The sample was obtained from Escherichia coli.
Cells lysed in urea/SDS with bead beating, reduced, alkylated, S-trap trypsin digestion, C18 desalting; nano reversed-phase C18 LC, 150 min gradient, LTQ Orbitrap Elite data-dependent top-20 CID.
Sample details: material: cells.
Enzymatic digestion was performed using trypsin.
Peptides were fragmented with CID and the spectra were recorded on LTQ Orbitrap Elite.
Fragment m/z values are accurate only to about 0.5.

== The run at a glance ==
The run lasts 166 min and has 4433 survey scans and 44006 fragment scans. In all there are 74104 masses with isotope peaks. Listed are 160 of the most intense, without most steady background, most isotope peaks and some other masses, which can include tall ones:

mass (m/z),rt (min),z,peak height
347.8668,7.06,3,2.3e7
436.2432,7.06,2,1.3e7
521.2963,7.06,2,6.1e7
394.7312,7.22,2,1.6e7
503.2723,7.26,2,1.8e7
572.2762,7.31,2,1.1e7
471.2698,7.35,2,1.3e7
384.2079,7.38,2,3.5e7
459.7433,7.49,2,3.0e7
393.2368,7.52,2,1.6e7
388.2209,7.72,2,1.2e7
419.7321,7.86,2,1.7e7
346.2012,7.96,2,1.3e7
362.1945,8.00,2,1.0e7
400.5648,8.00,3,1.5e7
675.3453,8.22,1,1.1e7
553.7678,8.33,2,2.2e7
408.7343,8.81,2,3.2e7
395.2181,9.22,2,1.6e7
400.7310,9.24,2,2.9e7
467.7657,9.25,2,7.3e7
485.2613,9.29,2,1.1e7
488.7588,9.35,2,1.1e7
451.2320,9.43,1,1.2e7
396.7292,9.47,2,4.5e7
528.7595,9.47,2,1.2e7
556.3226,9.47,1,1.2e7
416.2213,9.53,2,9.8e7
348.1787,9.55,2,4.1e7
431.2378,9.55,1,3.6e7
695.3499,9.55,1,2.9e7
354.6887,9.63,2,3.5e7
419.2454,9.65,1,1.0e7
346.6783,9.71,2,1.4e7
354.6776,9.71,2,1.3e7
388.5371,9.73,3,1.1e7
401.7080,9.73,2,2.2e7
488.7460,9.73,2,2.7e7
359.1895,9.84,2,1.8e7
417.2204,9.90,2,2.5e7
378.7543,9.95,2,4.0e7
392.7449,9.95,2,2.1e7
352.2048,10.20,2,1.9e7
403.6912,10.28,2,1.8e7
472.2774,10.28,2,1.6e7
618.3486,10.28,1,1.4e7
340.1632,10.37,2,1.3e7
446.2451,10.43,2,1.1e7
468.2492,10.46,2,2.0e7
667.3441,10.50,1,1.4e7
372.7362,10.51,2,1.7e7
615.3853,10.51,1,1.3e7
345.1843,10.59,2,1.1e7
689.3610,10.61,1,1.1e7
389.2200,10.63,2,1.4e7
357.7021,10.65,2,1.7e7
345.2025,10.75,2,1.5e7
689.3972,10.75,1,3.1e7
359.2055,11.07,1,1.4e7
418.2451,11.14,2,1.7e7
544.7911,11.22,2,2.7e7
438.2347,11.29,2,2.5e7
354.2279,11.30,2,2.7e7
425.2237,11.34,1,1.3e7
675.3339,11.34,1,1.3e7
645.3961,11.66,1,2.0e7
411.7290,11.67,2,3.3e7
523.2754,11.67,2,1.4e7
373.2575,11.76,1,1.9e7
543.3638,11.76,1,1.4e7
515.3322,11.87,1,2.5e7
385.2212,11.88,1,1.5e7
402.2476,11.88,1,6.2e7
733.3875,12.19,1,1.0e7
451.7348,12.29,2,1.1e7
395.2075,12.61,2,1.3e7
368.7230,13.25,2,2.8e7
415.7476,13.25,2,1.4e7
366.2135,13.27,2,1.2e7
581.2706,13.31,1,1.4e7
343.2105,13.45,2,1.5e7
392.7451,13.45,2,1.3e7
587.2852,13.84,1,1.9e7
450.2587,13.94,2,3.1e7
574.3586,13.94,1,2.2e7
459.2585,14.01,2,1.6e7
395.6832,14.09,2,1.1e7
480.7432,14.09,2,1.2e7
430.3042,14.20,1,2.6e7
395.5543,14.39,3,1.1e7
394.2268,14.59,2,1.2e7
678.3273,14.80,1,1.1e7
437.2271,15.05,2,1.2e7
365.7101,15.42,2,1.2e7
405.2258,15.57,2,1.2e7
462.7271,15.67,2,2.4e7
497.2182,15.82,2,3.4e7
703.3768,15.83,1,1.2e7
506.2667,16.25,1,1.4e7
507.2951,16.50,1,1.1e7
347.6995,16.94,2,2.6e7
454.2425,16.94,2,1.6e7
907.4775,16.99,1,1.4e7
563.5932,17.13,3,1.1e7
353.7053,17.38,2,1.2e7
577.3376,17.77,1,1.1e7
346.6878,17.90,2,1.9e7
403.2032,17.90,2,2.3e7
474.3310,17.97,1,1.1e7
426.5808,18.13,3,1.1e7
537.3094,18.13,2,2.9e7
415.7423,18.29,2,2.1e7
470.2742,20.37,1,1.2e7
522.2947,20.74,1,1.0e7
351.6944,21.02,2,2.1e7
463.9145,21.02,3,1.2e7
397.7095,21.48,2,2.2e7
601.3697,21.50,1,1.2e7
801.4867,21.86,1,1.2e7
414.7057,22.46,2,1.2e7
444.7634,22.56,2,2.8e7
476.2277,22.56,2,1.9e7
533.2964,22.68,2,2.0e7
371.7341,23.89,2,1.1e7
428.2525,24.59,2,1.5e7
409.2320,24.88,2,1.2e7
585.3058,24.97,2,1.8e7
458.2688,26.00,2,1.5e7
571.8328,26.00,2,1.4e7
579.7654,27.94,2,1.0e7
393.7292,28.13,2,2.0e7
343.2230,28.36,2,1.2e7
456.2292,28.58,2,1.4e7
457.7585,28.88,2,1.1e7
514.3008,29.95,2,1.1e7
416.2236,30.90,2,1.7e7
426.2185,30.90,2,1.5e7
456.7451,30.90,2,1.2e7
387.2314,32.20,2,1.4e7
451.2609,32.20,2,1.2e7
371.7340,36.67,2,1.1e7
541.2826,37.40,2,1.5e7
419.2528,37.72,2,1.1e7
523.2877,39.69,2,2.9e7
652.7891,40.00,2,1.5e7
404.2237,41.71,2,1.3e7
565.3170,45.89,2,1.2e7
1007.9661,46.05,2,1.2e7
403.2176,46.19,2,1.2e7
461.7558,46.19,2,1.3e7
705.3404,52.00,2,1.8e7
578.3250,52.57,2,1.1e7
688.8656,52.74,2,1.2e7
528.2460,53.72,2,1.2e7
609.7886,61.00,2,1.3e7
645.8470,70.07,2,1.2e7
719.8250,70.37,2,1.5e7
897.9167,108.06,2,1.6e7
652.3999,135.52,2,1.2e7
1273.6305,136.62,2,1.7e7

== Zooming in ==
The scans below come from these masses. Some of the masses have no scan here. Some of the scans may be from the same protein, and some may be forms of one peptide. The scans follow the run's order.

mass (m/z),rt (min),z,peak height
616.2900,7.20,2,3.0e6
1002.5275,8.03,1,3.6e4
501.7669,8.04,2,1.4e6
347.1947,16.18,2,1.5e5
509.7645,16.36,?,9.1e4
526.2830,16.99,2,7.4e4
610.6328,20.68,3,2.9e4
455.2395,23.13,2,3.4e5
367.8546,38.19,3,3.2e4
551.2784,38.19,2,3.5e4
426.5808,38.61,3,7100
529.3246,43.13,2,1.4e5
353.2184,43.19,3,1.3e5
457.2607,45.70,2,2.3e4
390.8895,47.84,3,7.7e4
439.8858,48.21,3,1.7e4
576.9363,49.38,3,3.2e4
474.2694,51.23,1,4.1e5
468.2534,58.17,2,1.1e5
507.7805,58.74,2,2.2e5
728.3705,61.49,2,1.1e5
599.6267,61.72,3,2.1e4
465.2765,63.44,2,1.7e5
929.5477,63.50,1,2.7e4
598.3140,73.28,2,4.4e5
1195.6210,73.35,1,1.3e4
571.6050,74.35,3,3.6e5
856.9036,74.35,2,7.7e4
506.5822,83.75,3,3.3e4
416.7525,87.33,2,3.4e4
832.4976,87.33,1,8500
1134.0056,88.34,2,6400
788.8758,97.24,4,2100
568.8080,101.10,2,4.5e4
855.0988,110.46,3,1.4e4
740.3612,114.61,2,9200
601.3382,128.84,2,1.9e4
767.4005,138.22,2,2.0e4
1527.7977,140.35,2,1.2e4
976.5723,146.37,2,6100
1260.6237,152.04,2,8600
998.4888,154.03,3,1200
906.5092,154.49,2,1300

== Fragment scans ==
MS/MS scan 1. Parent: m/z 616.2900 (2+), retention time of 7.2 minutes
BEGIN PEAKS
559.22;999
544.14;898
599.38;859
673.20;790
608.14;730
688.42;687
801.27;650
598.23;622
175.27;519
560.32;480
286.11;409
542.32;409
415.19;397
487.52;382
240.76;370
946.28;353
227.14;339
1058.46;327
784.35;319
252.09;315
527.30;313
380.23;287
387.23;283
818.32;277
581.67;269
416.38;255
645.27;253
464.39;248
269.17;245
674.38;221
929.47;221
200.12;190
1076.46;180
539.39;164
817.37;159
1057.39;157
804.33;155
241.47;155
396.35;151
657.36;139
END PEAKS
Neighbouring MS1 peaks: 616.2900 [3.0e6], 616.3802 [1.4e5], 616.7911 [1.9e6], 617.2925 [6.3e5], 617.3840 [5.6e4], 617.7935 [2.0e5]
Marked peaks: y_4 559.22, y_5 +E 688.42, y_6 +E 817.37, y_7 +E 946.28, b_2 +RE 286.11, b_3 +E 415.19, b_4 +E 544.14, b_5 +E 673.20, b_6 +Q 801.27, b_7 +Q 929.47, b_8 +Q 1057.39, b_2-17 269.17, a_3 387.23, a_5 645.27, y_4 M+1 560.32, b_5 M+1 674.38
Suggested sequence: REEEEQQQR
Certainty: 0.99
Source protein: DNA-binding protein StpA (stpA, P0ACG2)

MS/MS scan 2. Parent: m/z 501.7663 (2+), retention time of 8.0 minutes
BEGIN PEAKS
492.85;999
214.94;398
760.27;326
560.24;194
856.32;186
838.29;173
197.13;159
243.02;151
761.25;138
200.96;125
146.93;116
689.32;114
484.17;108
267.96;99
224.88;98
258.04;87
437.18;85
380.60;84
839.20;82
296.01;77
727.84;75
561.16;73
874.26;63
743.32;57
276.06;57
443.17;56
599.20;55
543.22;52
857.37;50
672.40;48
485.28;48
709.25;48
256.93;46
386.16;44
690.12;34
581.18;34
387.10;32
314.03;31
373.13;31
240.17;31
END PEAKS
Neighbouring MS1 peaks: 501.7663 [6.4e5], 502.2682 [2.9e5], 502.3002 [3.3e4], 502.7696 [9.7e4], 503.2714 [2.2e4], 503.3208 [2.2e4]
Marked peaks: y_1 +K 146.93, y_2 +E 276.06, y_4 +RQ 560.24, y_5 +E 689.32, y_6 +A 760.27, y_6(2+) 380.60, y_7(2+) +L 437.18, b_2 +EL 243.02, b_3 +A 314.03, b_4 +E 443.17, b_5 +R 599.20, b_7 +QE 856.32, y_2-18 258.04, y_3-18 386.16, y_4-17 543.22, y_6-17 743.32, b_3-18 296.01, b_5-18 581.18, b_6-18 709.25, b_7-18 838.29, a_2 214.94, precursor-18(2+) 492.85, y_4 M+1 561.16, y_6 M+1 761.25, b_7-18 M+1 839.20, b_7 M+1 857.37
Suggested sequence: ELAERQEK
Certainty: 0.99
Source protein: DNA-binding protein StpA (stpA, P0ACG2)

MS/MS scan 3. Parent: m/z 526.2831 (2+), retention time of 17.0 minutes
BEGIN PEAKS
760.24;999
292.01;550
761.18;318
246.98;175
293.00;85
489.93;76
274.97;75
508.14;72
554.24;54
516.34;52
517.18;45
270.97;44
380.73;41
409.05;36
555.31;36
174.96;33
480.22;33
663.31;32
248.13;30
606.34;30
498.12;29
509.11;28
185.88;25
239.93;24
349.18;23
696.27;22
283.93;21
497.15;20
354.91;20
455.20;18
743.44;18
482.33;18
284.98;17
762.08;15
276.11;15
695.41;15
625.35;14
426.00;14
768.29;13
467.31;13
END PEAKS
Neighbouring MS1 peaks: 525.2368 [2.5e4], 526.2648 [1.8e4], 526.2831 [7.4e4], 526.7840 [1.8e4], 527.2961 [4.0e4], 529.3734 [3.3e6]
Marked peaks: y_1 +R 174.96, y_3 +SS 349.18, y_6 +SGI 606.34, y_7 +G 663.31, y_8 +P 760.24, y_8(2+) 380.73, b_2 +YK 292.01, b_2-17 274.97, y_8 M+1 761.18
Suggested sequence: YKPGSGISSR
Certainty: 0.99
Source protein: Signal transduction histidine-protein kinase BarA (barA, P0AEC7)

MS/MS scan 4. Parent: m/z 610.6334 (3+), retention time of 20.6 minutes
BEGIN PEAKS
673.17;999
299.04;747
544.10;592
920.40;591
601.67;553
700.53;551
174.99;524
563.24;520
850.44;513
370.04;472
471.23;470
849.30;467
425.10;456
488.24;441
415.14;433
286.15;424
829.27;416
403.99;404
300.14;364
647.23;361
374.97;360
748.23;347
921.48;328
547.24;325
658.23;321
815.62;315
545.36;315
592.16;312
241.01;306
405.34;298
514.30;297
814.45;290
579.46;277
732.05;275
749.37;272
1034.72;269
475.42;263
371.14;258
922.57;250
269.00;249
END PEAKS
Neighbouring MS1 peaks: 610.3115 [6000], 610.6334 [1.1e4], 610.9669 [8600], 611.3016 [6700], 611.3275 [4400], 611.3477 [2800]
Compared with scan 1, the neutral mass is about 598.31 Da heavier. The peaks in common include that scan's b_2, b_3, b_4 and b_5.
Marked peaks: y_1 +R 174.99, y_3 +AE 374.97, y_4 +L 488.24, y_9(2+) 579.46, b_2 +RE 286.15, b_3 +E 415.14, b_4 +E 544.10, b_5 +E 673.17, b_9(3+) 405.34, b_2-17 269.00
Suggested sequence: REEEEQQQRELAER
Certainty: 0.99
Source protein: DNA-binding protein StpA (stpA, P0ACG2)

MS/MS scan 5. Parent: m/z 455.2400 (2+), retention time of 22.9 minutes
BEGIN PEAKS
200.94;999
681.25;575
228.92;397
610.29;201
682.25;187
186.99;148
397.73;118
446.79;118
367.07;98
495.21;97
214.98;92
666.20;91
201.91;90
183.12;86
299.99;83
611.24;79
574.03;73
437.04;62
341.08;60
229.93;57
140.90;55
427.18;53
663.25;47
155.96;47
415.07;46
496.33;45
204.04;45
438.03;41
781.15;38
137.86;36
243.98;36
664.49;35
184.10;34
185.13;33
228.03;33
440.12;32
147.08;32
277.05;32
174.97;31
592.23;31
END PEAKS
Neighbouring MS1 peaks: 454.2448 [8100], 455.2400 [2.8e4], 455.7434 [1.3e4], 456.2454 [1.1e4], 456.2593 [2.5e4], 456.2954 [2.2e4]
Marked peaks: y_1 +K 147.08, y_2 +G 204.04, y_3 +Y 367.07, y_4 +K 495.21, y_5 +D 610.29, y_6 +A 681.25, y_6(2+) 341.08, y_7(2+) +L 397.73, b_2 +DL 228.92, b_3 +A 299.99, b_4 +D 415.07, y_2-17 186.99, y_5-18 592.23, y_6-18 663.25, a_2 200.94, y_5 M+1 611.24, y_6 M+1 682.25
Suggested sequence: DLADKYGK
Certainty: 0.99
Source protein: Methylglyoxal reductase DkgA (dkgA, Q46857)

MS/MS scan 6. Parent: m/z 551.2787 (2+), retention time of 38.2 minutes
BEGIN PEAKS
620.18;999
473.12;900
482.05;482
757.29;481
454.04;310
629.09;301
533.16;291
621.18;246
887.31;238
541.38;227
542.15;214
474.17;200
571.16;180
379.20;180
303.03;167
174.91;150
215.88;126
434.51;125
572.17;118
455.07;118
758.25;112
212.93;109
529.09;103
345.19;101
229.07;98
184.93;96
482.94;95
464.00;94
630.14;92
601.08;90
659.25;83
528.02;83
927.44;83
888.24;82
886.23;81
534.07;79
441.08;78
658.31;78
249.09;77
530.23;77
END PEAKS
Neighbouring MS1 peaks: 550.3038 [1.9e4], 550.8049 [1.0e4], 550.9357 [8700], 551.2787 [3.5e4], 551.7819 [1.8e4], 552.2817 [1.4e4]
Marked peaks: y_1 +R 174.91, y_2 +Q 303.03, y_4 +GL 473.12, y_5 +F 620.18, y_6 +H 757.29, y_6(2+) 379.20, y_7 +E 886.23, b_3 +SGA 215.88, b_5 +EH 482.05, b_6 +F 629.09, b_5-18 464.00, a_5 454.04, y_4 M+1 474.17, b_5 M+1 482.94, y_5 M+1 621.18, b_6 M+1 630.14, y_6 M+1 758.25
Suggested sequence: SGAEHFGLQR
Certainty: 0.99
Source protein: tRNA pseudouridine synthase C (truC, P0AA41)

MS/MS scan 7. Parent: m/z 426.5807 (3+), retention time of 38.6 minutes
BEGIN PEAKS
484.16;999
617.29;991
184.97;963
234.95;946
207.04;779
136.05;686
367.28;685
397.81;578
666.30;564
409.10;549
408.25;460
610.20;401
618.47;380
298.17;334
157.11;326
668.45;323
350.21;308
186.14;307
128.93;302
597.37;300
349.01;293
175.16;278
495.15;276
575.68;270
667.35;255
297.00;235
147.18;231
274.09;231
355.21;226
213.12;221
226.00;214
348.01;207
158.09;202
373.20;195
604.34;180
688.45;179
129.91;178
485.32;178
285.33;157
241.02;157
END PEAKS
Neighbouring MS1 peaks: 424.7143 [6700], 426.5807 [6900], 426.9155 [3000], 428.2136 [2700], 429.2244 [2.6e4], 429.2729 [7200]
Compared with scan 5, this peptide measures about 368.25 Da heavier. Recurring here: that scan's y_1, y_3, y_4, y_5 and y_7(2+). Moved by the same mass: that scan's b_2 to 597.37 (b_5 here), b_3 to 668.45 (b_6 here).
Marked peaks: y_1 +K 147.18, y_3 +YG 367.28, y_4 +K 495.15, y_5 +D 610.20, y_7(2+) +LA 397.81, b_2 +VI 213.12, b_4 +RD 484.16, b_5 +L 597.37, b_6 +A 668.45, a_2 or b_3(2+) 184.97, Y immonium 136.05, b_4 M+1 485.32
Suggested sequence: VIRDLADKYGK
Certainty: 0.99
Source protein: Methylglyoxal reductase DkgA (dkgA, Q46857)

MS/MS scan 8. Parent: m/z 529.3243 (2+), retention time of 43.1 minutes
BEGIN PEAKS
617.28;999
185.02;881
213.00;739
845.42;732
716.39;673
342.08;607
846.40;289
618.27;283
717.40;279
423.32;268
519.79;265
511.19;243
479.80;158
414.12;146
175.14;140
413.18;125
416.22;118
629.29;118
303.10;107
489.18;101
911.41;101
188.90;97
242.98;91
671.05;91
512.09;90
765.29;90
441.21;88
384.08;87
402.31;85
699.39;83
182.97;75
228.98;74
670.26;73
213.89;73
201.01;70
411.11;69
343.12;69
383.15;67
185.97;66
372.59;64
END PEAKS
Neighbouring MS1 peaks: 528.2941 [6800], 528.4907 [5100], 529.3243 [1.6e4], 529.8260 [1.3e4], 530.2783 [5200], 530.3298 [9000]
Marked peaks: y_2 +RK 303.10, y_3 +L 416.22, y_5 +SN 617.28, y_6 +V 716.39, y_7 +E 845.42, y_7(2+) 423.32, y_8(2+) +L 479.80, b_2 +VL 213.00, b_3 +E 342.08, b_4 +V 441.21, b_8 911.41, y_6-17 699.39, y_7-18(2+) 414.12, a_2 185.02, a_4 413.18, y_5 M+1 618.27, y_6 M+1 717.40, y_7 M+1 846.40
Suggested sequence: VLEVSNLRK
Certainty: 0.99
Source protein: Energy-dependent translational throttle protein EttA (ettA, P0A9W4)

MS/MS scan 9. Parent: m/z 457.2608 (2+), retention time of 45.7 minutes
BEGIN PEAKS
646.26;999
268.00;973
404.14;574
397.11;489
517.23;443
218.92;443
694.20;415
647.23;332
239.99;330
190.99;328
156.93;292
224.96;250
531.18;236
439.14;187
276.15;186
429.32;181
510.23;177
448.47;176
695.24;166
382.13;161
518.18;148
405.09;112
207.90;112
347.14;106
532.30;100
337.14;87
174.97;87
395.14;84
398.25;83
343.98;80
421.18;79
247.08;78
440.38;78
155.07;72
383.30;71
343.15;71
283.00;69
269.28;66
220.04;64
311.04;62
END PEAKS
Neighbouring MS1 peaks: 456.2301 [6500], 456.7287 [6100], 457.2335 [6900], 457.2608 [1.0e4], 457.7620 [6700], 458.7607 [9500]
Marked peaks: y_1 +R 174.97, y_2 +T 276.15, y_3 +A 347.14, y_4 +G 404.14, y_5 +L 517.23, y_6 +E 646.26, b_2 +(+26)-LQ 268.00, b_3 +E 397.11, b_4 +L 510.23, a_2 239.99, precursor-18(2+) 448.47, b_3 M+1 398.25, y_4 M+1 405.09, y_5 M+1 518.18, y_6 M+1 647.23
Suggested sequence: (+26)-LQELGATR
Certainty: 0.90
Source protein: Large ribosomal subunit protein uL18 (rplR, P0C020)

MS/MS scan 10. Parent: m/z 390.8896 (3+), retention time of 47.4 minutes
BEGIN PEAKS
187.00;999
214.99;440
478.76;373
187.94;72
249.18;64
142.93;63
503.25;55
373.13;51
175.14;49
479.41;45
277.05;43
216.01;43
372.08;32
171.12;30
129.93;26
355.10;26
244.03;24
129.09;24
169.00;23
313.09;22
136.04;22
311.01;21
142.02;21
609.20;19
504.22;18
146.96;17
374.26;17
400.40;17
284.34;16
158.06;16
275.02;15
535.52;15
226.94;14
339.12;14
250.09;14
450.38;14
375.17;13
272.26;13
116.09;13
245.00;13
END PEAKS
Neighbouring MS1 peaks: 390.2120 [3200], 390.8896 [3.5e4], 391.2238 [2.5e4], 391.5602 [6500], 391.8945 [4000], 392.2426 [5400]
Marked peaks: y_3 +EPK 373.13, y_3(2+) 187.00, b_4(2+) 214.99, y_3 M+1 374.26
Suggested sequence: RTLGADALEPK
Certainty: 0.45
Source protein: Energy-dependent translational throttle protein EttA (ettA, P0A9W4), if the peptide is right

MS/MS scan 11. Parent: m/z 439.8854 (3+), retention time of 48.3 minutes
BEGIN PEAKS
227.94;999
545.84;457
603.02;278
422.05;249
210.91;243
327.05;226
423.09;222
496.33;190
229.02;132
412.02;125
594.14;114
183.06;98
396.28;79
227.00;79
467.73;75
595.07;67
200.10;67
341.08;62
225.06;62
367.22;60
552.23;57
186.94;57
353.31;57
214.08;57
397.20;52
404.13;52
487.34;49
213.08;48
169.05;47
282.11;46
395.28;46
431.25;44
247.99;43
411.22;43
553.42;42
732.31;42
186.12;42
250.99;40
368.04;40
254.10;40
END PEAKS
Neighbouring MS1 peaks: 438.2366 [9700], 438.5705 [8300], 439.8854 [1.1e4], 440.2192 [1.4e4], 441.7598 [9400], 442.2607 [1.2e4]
Marked peaks: y_5 552.23, y_8(2+) +NMH 467.73, y_9(2+) +G 496.33, y_10(2+) +V 545.84, y_11(2+) +N 603.02, b_2 +IN 227.94, b_3 +V 327.05, y_2-17 186.94, b_2-17 210.91, a_2 200.10, y_11-17(2+) or y_11-18(2+) 594.14
Suggested sequence: INVGNMHYANGK
Certainty: 0.90
Source protein: N-acetylgalactosamine-specific phosphotransferase enzyme IIB component 2 (agaV, P42904)

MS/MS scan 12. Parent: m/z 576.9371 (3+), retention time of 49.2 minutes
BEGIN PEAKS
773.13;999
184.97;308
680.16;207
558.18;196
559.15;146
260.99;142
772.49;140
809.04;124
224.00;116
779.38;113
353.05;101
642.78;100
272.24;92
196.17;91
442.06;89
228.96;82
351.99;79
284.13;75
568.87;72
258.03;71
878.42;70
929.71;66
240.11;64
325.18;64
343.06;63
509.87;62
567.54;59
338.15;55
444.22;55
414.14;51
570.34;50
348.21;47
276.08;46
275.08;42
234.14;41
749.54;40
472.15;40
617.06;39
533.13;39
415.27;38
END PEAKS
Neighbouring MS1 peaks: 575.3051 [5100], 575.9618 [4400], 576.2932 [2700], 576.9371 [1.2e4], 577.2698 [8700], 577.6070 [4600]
Marked peaks: y_2 +SK 234.14, y_3 +N 348.21, y_9(2+) 558.18, y_13(2+) 773.13, b_2 +LA 184.97, b_3 +S 272.24, y_11(2+) or y_6-17 680.16
Suggested sequence: LASVDQFRDSM(ox)DNSK
Certainty: 0.90
Source protein: Energy-dependent translational throttle protein EttA (ettA, P0A9W4)

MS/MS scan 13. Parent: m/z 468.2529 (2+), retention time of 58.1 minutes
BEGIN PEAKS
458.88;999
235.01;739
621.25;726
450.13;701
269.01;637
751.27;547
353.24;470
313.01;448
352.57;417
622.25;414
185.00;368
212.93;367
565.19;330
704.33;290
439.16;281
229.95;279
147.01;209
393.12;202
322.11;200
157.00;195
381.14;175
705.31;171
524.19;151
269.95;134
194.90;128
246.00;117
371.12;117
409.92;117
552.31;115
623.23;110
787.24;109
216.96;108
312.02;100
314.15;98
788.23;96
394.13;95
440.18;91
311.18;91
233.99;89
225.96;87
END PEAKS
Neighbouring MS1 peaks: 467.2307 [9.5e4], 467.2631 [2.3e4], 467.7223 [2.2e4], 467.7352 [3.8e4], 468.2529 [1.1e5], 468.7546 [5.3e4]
Marked peaks: y_2 +FR 322.11, y_3 +Q 450.13, y_4 +D 565.19, y_6 +SV 751.27, b_2 +LA 185.00, b_4 +SV 371.12, a_2 or y_1-18 157.00, precursor-18(2+) 458.88
Suggested sequence: LASVDQFR
Certainty: 0.98
Source protein: Energy-dependent translational throttle protein EttA (ettA, P0A9W4)

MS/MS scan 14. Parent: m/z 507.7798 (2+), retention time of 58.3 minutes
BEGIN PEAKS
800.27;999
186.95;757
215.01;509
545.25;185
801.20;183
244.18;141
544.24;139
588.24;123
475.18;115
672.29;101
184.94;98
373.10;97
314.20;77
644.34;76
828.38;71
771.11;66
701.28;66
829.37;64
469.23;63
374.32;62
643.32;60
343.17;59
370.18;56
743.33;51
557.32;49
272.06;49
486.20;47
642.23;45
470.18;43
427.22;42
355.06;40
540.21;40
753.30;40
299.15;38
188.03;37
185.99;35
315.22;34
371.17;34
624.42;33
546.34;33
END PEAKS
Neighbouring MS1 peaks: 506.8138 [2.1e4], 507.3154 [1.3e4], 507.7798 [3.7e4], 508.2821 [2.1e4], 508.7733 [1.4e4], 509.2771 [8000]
Marked peaks: y_3 +EPK 373.10, y_4 +L 486.20, y_5 +A 557.32, y_6 +D 672.29, y_8 +GA 800.27, b_2 +TL 215.01, b_3 +G 272.06, b_4 +A 343.17, b_7 +DAL 642.23, y_3-18 355.06, y_4-17 469.23, y_5-17 540.21, b_7-18 624.42, b_8-18 753.30, a_2 186.95, y_2 or a_3 244.18, y_8 M+1 801.20
Suggested sequence: TLGADALEPK
Certainty: 0.99
Source protein: Energy-dependent translational throttle protein EttA (ettA, P0A9W4)

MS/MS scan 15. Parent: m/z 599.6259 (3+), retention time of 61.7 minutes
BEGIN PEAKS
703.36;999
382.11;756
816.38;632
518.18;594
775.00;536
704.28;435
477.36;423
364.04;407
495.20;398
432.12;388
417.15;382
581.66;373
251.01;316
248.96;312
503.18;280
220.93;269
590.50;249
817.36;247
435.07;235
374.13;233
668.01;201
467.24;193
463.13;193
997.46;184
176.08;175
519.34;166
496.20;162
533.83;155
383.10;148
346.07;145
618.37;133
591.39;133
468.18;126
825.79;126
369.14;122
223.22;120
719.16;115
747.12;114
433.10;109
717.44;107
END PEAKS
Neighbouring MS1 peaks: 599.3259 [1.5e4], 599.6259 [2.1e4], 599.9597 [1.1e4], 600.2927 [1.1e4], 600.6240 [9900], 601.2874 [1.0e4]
Marked peaks: y_4 417.15, y_5 +T 518.18, y_6 +W 704.28, y_8(2+) +KT 467.24, y_12(2+) 668.01, y_13(2+) +V 717.44, y_14(2+) +D 775.00, y_15(2+) +T 825.79, b_2 +FT 248.96, b_3 +D 364.04, b_4 +V 463.13, b_13(2+) 719.16, b_3-18 346.07, y_5 M+1 519.34
Suggested sequence: FTDVNGETKTWTGQGR
Certainty: 0.99
Source protein: DNA-binding protein StpA (stpA, P0ACG2)

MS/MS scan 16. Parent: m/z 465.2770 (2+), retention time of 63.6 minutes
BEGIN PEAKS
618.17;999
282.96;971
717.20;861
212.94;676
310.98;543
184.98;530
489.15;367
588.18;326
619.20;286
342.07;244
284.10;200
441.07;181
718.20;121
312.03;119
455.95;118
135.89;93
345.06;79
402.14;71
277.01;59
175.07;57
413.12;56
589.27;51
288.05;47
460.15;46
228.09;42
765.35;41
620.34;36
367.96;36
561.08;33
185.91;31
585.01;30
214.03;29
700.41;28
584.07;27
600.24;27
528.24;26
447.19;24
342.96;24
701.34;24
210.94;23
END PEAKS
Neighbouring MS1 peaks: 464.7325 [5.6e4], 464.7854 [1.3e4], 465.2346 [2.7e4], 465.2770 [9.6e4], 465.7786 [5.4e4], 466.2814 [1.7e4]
Compared with scan 8, this peptide measures about 128.09 Da lighter. Recurring here: that scan's b_2, b_3 and b_4. Moved by the same mass: scan 8's y_2 to 175.07 (y_1 here), y_3 to 288.05 (y_2 here), y_5 to 489.15 (y_4 here), y_6 to 588.18 (y_5 here), y_7 to 717.20 (y_6 here).
Marked peaks: y_1 +R 175.07, y_2 +L 288.05, y_3 +N 402.14, y_4 +S 489.15, y_5 +V 588.18, y_6 +E 717.20, b_2 +VL 212.94, b_3 +E 342.07, b_4 +V 441.07, b_5 +S 528.24, a_2 184.98, a_4 413.12, precursor-18(2+) 455.95, y_5 M+1 589.27, y_6 M+1 718.20
Suggested sequence: VLEVSNLR
Certainty: 0.99
Source protein: Energy-dependent translational throttle protein EttA (ettA, P0A9W4)

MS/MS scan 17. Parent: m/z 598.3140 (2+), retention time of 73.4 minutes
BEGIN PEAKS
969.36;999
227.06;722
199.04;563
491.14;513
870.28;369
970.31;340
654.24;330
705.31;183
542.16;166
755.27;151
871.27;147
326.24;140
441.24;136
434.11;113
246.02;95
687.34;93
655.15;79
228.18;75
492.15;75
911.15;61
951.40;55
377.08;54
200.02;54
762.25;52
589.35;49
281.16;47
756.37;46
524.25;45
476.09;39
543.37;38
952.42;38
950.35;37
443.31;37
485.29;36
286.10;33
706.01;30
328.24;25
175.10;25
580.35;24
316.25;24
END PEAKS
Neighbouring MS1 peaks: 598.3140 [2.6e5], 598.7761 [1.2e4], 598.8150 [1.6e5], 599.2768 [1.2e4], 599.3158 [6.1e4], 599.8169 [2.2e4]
Marked peaks: y_1 +R 175.10, y_2 +A 246.02, y_3 +M 377.08, y_4 +G 434.11, y_5 +G 491.14, y_6 +Y 654.24, y_7 +T 755.27, y_8 +D 870.28, y_9 +V 969.36, y_9(2+) 485.29, b_2 +II 227.06, b_3 +V 326.24, b_4 +D 441.24, b_5 +T 542.16, b_6 +Y 705.31, b_7 +G 762.25, b_9 +GM 950.35, y_9-18 951.40, b_5-18 524.25, b_6-18 687.34, a_2 199.04, precursor-18(2+) 589.35, y_5 M+1 492.15, y_6 M+1 655.15, y_7 M+1 756.37, y_8 M+1 871.27, y_9 M+1 970.31
Suggested sequence: IIVDTYGGMAR
Certainty: 0.99
Source protein: S-adenosylmethionine synthase (metK, P0A819)

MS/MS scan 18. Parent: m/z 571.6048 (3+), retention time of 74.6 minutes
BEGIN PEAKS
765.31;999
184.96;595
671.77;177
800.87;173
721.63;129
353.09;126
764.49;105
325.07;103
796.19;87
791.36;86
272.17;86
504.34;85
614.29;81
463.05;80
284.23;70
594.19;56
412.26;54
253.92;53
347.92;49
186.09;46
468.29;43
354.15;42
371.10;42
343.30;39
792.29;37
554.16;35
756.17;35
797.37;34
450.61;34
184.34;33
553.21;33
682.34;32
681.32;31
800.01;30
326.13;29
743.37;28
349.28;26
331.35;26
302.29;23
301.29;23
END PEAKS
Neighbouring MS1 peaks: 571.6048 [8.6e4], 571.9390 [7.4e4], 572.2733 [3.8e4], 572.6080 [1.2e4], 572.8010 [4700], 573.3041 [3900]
Compared with scan 12, the neutral mass is about 16.00 Da lighter. Recurring here: scan 12's b_2 and b_3. Shifted by that mass, divided by the ion's charge: scan 12's y_13(2+) to 765.31.
Marked peaks: y_4 463.05, y_5 +M 594.19, y_6 +S 681.32, y_7 +D 796.19, y_11(2+) 671.77, y_12(2+) +V 721.63, y_13(2+) +S 765.31, b_2 +LA 184.96, b_3 +S 272.17, b_4 +V 371.10, y_14-18(2+) 791.36, b_4-18 353.09, b_6 or y_10(2+) 614.29, b_4-18 M+1 354.15, y_7 M+1 797.37
Suggested sequence: LASVDQFRDSMDNSK
Certainty: 0.99
Source protein: Energy-dependent translational throttle protein EttA (ettA, P0A9W4)

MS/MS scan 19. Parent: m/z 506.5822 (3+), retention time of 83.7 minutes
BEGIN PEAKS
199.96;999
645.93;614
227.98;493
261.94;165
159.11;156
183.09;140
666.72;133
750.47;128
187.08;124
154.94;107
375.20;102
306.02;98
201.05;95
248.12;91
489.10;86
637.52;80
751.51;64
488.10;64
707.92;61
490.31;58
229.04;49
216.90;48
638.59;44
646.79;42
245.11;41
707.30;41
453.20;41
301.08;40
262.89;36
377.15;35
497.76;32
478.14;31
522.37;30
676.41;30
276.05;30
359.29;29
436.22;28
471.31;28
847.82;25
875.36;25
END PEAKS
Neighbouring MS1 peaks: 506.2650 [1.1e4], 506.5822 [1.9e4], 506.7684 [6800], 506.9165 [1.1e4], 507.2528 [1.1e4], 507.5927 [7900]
Marked peaks: y_6 676.41, y_11(2+) 645.93, b_2 +NI 227.98, b_3 +F 375.20, a_2 199.96
Suggested sequence: NIFQSDHPVAMMK
Certainty: 0.70
Source protein: 3-hydroxy-5-phosphonooxypentane-2,4-dione thiolase (lsrF, P76143), if the peptide is right

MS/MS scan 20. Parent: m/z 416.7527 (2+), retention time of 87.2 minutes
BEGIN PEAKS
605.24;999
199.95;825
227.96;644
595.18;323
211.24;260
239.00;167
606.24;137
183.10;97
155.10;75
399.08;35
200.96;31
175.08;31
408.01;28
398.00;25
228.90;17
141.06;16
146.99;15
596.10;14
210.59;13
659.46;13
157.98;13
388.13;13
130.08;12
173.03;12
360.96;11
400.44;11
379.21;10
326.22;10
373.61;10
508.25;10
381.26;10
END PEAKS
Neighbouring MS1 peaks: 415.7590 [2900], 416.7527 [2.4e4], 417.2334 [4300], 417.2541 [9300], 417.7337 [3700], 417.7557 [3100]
Marked peaks: y_5 605.24, b_2 +NI 227.96, b_2-17 211.24, a_2 199.95, y_5 M+1 606.24
Suggested sequence: NIPFTLK
Certainty: 0.95
Source protein: 3-hydroxy-5-phosphonooxypentane-2,4-dione thiolase (lsrF, P76143)

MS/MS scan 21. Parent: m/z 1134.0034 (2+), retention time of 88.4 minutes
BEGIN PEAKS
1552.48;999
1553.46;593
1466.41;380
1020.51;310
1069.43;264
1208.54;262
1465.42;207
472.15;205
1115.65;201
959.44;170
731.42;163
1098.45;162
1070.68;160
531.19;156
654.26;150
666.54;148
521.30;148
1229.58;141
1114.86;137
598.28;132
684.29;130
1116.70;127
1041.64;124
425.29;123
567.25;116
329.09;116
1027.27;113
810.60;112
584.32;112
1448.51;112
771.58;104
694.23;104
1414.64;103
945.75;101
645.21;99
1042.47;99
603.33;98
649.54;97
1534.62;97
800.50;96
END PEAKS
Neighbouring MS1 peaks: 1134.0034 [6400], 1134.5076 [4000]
Marked peaks: y_6 731.42, y_8 +C(cam)E 1020.51, y_10 +GM 1208.54, y_12 +EQ 1465.42, y_13 +S 1552.48, y_18(2+) 1027.27, b_3 +TIN 329.09, b_5 +DS 531.19, y_12-17 1448.51, y_13-18 1534.62, b_10-18 1041.64, b_11-18 1098.45, b_12-18 1229.58, b_6-18 or y_5-18 584.32, y_13 M+1 1553.46
Suggested sequence: TINDSAISEQGMC(cam)EEEQVAR
Certainty: 0.90
Source protein: Transcriptional regulator LsrR (lsrR, P76141)

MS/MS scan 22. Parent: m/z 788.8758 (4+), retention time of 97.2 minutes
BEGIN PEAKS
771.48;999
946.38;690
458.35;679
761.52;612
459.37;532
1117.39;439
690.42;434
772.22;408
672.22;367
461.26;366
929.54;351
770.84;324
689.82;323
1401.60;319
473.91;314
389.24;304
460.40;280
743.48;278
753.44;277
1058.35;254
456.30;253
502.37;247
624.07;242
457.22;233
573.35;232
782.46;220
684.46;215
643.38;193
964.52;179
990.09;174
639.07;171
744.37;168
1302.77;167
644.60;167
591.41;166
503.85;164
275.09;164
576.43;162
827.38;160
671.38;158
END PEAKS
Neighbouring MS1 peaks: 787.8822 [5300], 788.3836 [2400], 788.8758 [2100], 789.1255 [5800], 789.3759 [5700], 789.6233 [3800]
Marked peaks: y_6 761.52, b_13(2+) 639.07, y_6-18 743.48, y_11-17 1302.77, y_6-18 M+1 744.37
Suggested sequence: NMQGSSGGEVTVEM(ox)NAAPGTDLTKLLNDMR
Certainty: 0.30
Competing matches: NMQGSSGGEVTVEMNAAPGTDLTKLLNDM(ox)R (confidence 0.15); NM(ox)QGSSGGEVTVEMNAAPGTDLTKLLNDMR (confidence 0.15)

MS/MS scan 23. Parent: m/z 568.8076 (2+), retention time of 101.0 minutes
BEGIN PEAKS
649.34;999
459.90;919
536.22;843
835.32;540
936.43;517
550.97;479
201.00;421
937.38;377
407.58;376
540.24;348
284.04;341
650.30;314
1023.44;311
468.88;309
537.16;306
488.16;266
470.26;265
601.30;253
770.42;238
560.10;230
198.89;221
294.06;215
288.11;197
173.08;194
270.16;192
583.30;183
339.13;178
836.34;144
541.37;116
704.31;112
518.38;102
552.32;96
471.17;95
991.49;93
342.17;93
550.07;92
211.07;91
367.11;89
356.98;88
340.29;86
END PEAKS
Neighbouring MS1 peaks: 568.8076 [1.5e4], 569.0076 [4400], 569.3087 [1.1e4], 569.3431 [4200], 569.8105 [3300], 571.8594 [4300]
Marked peaks: y_2 +M(ox)K 294.06, y_4 +EL 536.22, y_5 +L 649.34, y_6 +W 835.32, y_7 +T 936.43, y_7(2+) 468.88, y_8 +S 1023.44, b_2 +IS 201.00, b_4 +TW 488.16, b_5 +L 601.30, b_3-18 284.04, b_4-18 470.26, b_5-18 583.30, a_2 173.08, b_4-18 M+1 471.17, y_4 M+1 537.16, y_5 M+1 650.30, y_6 M+1 836.34, y_7 M+1 937.38
Suggested sequence: ISTWLELM(ox)K
Certainty: 0.99
Source protein: DNA-binding protein StpA (stpA, P0ACG2)

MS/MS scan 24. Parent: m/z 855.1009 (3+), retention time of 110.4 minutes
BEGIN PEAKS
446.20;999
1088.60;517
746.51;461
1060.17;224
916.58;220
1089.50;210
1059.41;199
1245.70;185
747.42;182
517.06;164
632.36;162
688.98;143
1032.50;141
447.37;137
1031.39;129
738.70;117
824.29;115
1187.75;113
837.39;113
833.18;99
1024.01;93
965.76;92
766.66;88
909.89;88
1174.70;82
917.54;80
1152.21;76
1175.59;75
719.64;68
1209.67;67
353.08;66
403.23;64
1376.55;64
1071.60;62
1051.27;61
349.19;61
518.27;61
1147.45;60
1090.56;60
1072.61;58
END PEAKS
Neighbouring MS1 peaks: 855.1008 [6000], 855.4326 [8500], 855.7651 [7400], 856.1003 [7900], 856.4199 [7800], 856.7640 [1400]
Marked peaks: y_3 +AMK 349.19, y_4 +P 446.20, y_6 +DA 632.36, y_7 +N 746.51, y_9 +GI 916.58, y_10 +D 1031.39, y_11 +G 1088.60, y_12 +V 1187.75, b_11 1174.70, b_12 +A 1245.70, b_13 +M 1376.55, b_13(2+) 688.98, b_14(2+) +V 738.70, b_16(2+) +GD 824.29, b_18(2+) +GI 909.89, b_20(2+) +ND 1024.01, b_21(2+) +A 1059.41, y_11-17 1071.60, y_7 M+1 747.42, y_9 M+1 917.54, y_11 M+1 1089.50, b_11 M+1 1175.59
Suggested sequence: AVTELNQHAPLAMVGDGINDAPAMK
Certainty: 0.99
Source protein: Zinc/cadmium/lead-transporting P-type ATPase (zntA, P37617)

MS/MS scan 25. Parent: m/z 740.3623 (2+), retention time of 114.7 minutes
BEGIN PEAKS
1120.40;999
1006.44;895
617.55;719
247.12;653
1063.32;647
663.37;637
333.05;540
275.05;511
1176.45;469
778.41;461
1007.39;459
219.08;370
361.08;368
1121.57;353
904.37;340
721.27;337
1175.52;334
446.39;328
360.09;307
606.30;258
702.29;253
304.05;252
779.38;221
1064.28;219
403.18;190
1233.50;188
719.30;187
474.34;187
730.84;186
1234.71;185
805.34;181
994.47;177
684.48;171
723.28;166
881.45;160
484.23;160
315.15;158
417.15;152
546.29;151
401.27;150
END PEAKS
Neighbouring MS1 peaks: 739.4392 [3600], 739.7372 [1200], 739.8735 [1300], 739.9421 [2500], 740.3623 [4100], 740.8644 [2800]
Marked peaks: y_3 +TGR 333.05, y_4 +L 446.39, y_6 +CG 606.30, y_7 +D 721.27, y_7(2+) 361.08, y_8 +G 778.41, y_10 +PM 1006.44, y_11 +G 1063.32, y_12 +G 1120.40, y_13 +I 1233.50, y_13(2+) 617.55, b_2 +FV 247.12, b_3 +I 360.09, b_4 +G 417.15, b_5 +G 474.34, b_7 +PM 702.29, y_3-18 315.15, b_7-18 684.48, a_2 219.08, y_8 M+1 779.38, y_10 M+1 1007.39, y_11 M+1 1064.28, y_12 M+1 1121.57
Suggested sequence: FVIGGPMGDCGLTGR
Certainty: 0.99
Source protein: S-adenosylmethionine synthase (metK, P0A819)

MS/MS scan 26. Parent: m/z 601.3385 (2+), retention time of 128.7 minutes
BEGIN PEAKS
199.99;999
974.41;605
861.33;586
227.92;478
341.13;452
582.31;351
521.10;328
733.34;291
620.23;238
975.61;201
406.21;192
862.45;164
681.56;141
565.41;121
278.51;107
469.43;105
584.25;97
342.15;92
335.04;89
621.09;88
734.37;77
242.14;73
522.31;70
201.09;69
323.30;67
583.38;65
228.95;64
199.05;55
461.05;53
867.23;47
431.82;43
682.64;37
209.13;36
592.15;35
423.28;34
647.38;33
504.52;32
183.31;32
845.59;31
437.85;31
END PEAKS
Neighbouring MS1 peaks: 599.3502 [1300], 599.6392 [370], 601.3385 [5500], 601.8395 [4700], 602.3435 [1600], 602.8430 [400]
Marked peaks: y_3 +GMK 335.04, y_4 +A 406.21, y_5 +D 521.10, y_6 +V 620.23, y_7 +L 733.34, y_8 +Q 861.33, y_9 +I 974.41, b_2 +NI 227.92, b_3 +I 341.13, b_4 +Q 469.43, b_5 +L 582.31, b_6 +V 681.56, b_8 +DA 867.23, b_3-18 323.30, b_5-17 565.41, a_2 199.99, b_5 M+1 583.38, y_6 M+1 621.09, b_6 M+1 682.64, y_7 M+1 734.37, y_8 M+1 862.45
Suggested sequence: NIIQLVDAGMK
Certainty: 0.99
Source protein: 3-hydroxy-5-phosphonooxypentane-2,4-dione thiolase (lsrF, P76143)

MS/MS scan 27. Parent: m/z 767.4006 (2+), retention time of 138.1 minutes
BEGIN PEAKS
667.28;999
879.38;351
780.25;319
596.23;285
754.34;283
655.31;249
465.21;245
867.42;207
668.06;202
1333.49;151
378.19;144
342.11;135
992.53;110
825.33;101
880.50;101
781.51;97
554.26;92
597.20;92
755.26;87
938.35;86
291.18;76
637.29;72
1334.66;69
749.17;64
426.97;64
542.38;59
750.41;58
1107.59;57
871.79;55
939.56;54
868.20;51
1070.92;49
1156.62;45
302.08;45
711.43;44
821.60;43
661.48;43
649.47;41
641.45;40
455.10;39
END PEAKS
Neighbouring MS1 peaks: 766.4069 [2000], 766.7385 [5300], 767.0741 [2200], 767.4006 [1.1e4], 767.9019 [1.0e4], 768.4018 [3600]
Marked peaks: y_3 +GSK 291.18, y_4 +S 378.19, y_5 +S 465.21, y_6 +M 596.23, y_7 +A 667.28, y_8 +I 780.25, y_9 +V 879.38, y_10 +I 992.53, y_11 +D 1107.59, y_11(2+) 554.26, y_13 +PE 1333.49, b_5 542.38, b_6 +I 655.31, b_7 +V 754.34, b_8 +I 867.42, b_9 +A 938.35, b_11 +MS 1156.62, b_6-18 637.29, y_6 M+1 597.20, b_7 M+1 755.26, y_9 M+1 880.50, y_13 M+1 1334.66
Suggested sequence: ISPEDIVIAMSSGSK
Certainty: 0.99
Source protein: Type I restriction enzyme EcoKI specificity subunit (hsdS, P05719)

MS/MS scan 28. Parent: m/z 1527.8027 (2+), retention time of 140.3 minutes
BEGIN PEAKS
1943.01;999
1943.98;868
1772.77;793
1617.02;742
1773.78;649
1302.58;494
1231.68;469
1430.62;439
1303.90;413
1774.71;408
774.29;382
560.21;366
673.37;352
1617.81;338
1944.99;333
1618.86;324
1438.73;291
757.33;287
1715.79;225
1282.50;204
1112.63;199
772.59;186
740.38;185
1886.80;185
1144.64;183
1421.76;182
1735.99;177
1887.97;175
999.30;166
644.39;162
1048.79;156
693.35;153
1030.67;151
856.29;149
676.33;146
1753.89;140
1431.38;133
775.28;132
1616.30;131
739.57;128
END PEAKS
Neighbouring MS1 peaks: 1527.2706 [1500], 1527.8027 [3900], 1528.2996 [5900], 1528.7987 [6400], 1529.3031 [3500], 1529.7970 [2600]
Marked peaks: y_5 560.21, y_6 +I 673.37, y_7 +V 772.59, y_9 +EE 1030.67, y_10 +N 1144.64, y_11 +S 1231.68, y_12 +A 1302.58, y_13 +Q 1430.62, y_14 +W 1617.02, y_15 +V 1715.79, y_16 +G 1772.77, y_18 +GL 1943.01, b_7 774.29, b_9 +PQ 999.30, b_10 +L 1112.63, b_12 +GL 1282.50, b_14 +GV 1438.73, b_7-17 757.33, b_14-17 1421.76, b_16-17 1735.99, b_7 M+1 775.28, y_16 M+1 1773.78, y_18 M+1 1943.98
Suggested sequence: LQDGNVM(ox)PQLGLGVWQASNEEVITAIQK
Certainty: 0.90
Source protein: Methylglyoxal reductase DkgA (dkgA, Q46857)

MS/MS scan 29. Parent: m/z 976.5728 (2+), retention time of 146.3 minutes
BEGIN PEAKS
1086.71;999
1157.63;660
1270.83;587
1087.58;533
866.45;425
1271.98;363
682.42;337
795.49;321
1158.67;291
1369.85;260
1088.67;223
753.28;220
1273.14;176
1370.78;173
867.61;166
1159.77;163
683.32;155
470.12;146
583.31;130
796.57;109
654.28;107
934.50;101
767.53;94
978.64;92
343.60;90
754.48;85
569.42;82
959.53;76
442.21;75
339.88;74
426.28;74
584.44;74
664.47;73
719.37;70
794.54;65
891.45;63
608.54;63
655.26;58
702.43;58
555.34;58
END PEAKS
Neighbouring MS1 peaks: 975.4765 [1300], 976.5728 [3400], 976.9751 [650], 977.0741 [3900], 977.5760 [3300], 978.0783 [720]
Marked peaks: y_6 702.43, y_10 1086.71, y_11 +A 1157.63, y_12 +I 1270.83, y_13 +V 1369.85, b_5 583.31, b_6 +V 682.42, b_7 +I 795.49, b_8 +A 866.45, b_6-18 664.47, a_5 555.34, a_6 654.28, a_7 767.53, b_6 M+1 683.32, b_7 M+1 796.57, b_8 M+1 867.61, y_10 M+1 1087.58, y_11 M+1 1158.67, y_12 M+1 1271.98, y_13 M+1 1370.78
Suggested sequence: LPEGWVIAPVSTVTTLIR
Certainty: 0.90
Source protein: Type I restriction enzyme EcoKI specificity subunit (hsdS, P05719)

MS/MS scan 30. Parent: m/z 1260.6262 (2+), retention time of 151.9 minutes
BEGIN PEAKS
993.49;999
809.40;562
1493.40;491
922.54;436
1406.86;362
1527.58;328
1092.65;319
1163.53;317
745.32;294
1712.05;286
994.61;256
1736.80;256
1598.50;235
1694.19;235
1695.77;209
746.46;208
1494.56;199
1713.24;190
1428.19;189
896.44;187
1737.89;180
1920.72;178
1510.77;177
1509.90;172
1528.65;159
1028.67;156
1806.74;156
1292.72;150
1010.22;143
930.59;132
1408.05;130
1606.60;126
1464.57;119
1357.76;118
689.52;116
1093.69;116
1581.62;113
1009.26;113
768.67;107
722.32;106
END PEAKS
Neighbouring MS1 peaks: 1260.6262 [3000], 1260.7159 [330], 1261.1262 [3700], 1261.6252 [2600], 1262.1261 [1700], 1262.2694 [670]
Marked peaks: y_6 722.32, y_7 +S 809.40, y_8 +L 922.54, y_9 +A 993.49, y_10 +V 1092.65, y_11 +A 1163.53, y_12 +E 1292.72, y_13 +N 1406.86, y_14 +S 1493.40, y_15 +L 1606.60, y_17 +AE 1806.74, b_14 1357.76, b_16 +AV 1527.58, b_18 +AL 1712.05, b_10-18 896.44, b_16-18 1509.90, b_16-17 1510.77, y_9 M+1 994.61, y_10 M+1 1093.69, y_13 M+1 1408.05, y_14 M+1 1494.56, b_16 M+1 1528.65, b_18 M+1 1713.24
Suggested sequence: ASGANSILAELSNEAVALSM(ox)DDAVR
Certainty: 0.90
Source protein: 3-hydroxy-5-phosphonooxypentane-2,4-dione thiolase (lsrF, P76143)

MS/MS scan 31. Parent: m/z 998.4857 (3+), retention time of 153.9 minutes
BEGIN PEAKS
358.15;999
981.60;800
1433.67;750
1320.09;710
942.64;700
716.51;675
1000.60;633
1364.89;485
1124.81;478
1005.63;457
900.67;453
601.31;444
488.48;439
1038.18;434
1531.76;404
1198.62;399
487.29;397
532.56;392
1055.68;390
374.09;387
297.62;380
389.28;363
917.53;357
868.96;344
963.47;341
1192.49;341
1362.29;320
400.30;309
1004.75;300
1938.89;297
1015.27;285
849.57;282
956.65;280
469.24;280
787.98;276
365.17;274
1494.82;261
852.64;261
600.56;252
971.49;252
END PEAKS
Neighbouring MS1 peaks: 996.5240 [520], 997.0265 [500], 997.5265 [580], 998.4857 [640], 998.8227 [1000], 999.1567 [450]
Marked peaks: y_3 +PNK 358.15, y_4 +E 487.29, y_5 +I 600.56, y_8 +NEV 942.64, y_9 +I 1055.68, y_13 1531.76, y_24(3+) 917.53, b_3 +FPE 374.09, b_9 1005.63, b_17 1938.89, y_4-18 469.24, b_6-18 601.31
Suggested sequence: FPEGTSEEQIDKTVDDFINEVIEPNK
Certainty: 0.90
Source protein: Uncharacterized protein YggL (yggL, P38521)

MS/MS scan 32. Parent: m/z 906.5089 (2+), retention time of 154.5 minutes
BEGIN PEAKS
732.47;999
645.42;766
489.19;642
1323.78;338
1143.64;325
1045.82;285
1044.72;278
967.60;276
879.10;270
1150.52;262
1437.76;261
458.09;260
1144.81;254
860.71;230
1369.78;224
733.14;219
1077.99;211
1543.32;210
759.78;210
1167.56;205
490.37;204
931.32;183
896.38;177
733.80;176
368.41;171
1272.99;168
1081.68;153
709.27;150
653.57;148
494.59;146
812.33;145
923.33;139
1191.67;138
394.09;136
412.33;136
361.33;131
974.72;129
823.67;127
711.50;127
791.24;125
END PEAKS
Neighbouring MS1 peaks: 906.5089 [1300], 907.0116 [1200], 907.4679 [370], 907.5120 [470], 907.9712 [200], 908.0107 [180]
Marked peaks: y_4 489.19, y_6 +GV 645.42, y_7 +S 732.47, y_10 +QAL 1044.72, y_11 +V 1143.64, b_9 896.38, b_10 +A 967.60, b_12 +LS 1167.56, b_14 +GV 1323.78, b_12-17 1150.52, y_4 M+1 490.37, y_11 M+1 1144.81
Suggested sequence: GGNIDVLVQALSGVLNSR
Certainty: 0.90
Source protein: Tryptophan-specific transport protein (mtr, P0AAD2)

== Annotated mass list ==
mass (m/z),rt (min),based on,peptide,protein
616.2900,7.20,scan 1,REEEEQQQR,stpA
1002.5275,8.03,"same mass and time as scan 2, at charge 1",ELAERQEK,stpA
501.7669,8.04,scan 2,ELAERQEK,stpA
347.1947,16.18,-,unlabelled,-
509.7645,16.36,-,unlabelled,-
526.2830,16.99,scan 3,YKPGSGISSR,barA
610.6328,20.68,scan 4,REEEEQQQRELAER,stpA
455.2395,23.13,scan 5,DLADKYGK,dkgA
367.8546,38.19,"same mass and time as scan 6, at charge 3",SGAEHFGLQR,truC
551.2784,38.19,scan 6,SGAEHFGLQR,truC
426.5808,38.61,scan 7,VIRDLADKYGK,dkgA
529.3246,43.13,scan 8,VLEVSNLRK,ettA
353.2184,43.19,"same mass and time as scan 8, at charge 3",VLEVSNLRK,ettA
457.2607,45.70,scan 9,(+26)-LQELGATR,rplR
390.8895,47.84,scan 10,RTLGADALEPK (only a guess),"ettA, if the peptide is right"
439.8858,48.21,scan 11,INVGNMHYANGK,agaV
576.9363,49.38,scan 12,LASVDQFRDSM(ox)DNSK,ettA
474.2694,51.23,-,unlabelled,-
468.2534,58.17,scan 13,LASVDQFR,ettA
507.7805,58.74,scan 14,TLGADALEPK,ettA
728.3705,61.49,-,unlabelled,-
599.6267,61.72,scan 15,FTDVNGETKTWTGQGR,stpA
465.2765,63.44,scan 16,VLEVSNLR,ettA
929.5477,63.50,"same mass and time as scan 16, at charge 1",VLEVSNLR,ettA
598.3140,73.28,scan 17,IIVDTYGGMAR,metK
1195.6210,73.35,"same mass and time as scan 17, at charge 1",IIVDTYGGMAR,metK
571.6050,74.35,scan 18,LASVDQFRDSMDNSK,ettA
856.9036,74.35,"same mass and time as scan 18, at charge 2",LASVDQFRDSMDNSK,ettA
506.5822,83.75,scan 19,NIFQSDHPVAMMK (uncertain),"lsrF, if the peptide is right"
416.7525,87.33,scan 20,NIPFTLK,lsrF
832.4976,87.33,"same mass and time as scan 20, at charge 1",NIPFTLK,lsrF
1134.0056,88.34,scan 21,TINDSAISEQGMC(cam)EEEQVAR,lsrR
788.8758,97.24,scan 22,NMQGSSGGEVTVEM(ox)NAAPGTDLTKLLNDMR (only a guess),-
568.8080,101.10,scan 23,ISTWLELM(ox)K,stpA
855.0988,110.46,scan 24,AVTELNQHAPLAMVGDGINDAPAMK,zntA
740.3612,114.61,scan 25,FVIGGPMGDCGLTGR,metK
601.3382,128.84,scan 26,NIIQLVDAGMK,lsrF
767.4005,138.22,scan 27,ISPEDIVIAMSSGSK,hsdS
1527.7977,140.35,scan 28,LQDGNVM(ox)PQLGLGVWQASNEEVITAIQK,dkgA
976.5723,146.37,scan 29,LPEGWVIAPVSTVTTLIR,hsdS
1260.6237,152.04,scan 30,ASGANSILAELSNEAVALSM(ox)DDAVR,lsrF
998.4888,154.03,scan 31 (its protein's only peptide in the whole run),FPEGTSEEQIDKTVDDFINEVIEPNK,yggL (rests on one peptide)
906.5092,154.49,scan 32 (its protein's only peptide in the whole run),GGNIDVLVQALSGVLNSR,mtr (rests on one peptide)

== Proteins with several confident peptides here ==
- Scans 1, 2, 4, 15 and 23: 5 peptides of DNA-binding protein StpA (stpA, P0ACG2). These scans cover residues 41-66 and 99-114 of its 134 residues.
- Scans 5, 7 and 28: 3 peptides of Methylglyoxal reductase DkgA (dkgA, Q46857). These scans cover residues 9-36 and 201-211 of its 275 residues.
- Scans 8, 12, 13, 14, 16 and 18: 5 peptides of Energy-dependent translational throttle protein EttA (ettA, P0A9W4). These scans cover residues 323-331, 388-402 and 537-546 of its 555 residues. Scan 10 may belong here too.
- Scans 17 and 25: 2 peptides of S-adenosylmethionine synthase (metK, P0A819). These scans cover residues 231-245 and 247-257 of its 384 residues.
- Scans 20, 26 and 30: 3 peptides of 3-hydroxy-5-phosphonooxypentane-2,4-dione thiolase (lsrF, P76143). These scans cover residues 21-27, 108-132 and 155-165 of its 291 residues. Scan 19 may belong here too.
- Scans 27 and 29: 2 peptides of Type I restriction enzyme EcoKI specificity subunit (hsdS, P05719). These scans cover residues 6-23 and 73-87 of its 464 residues.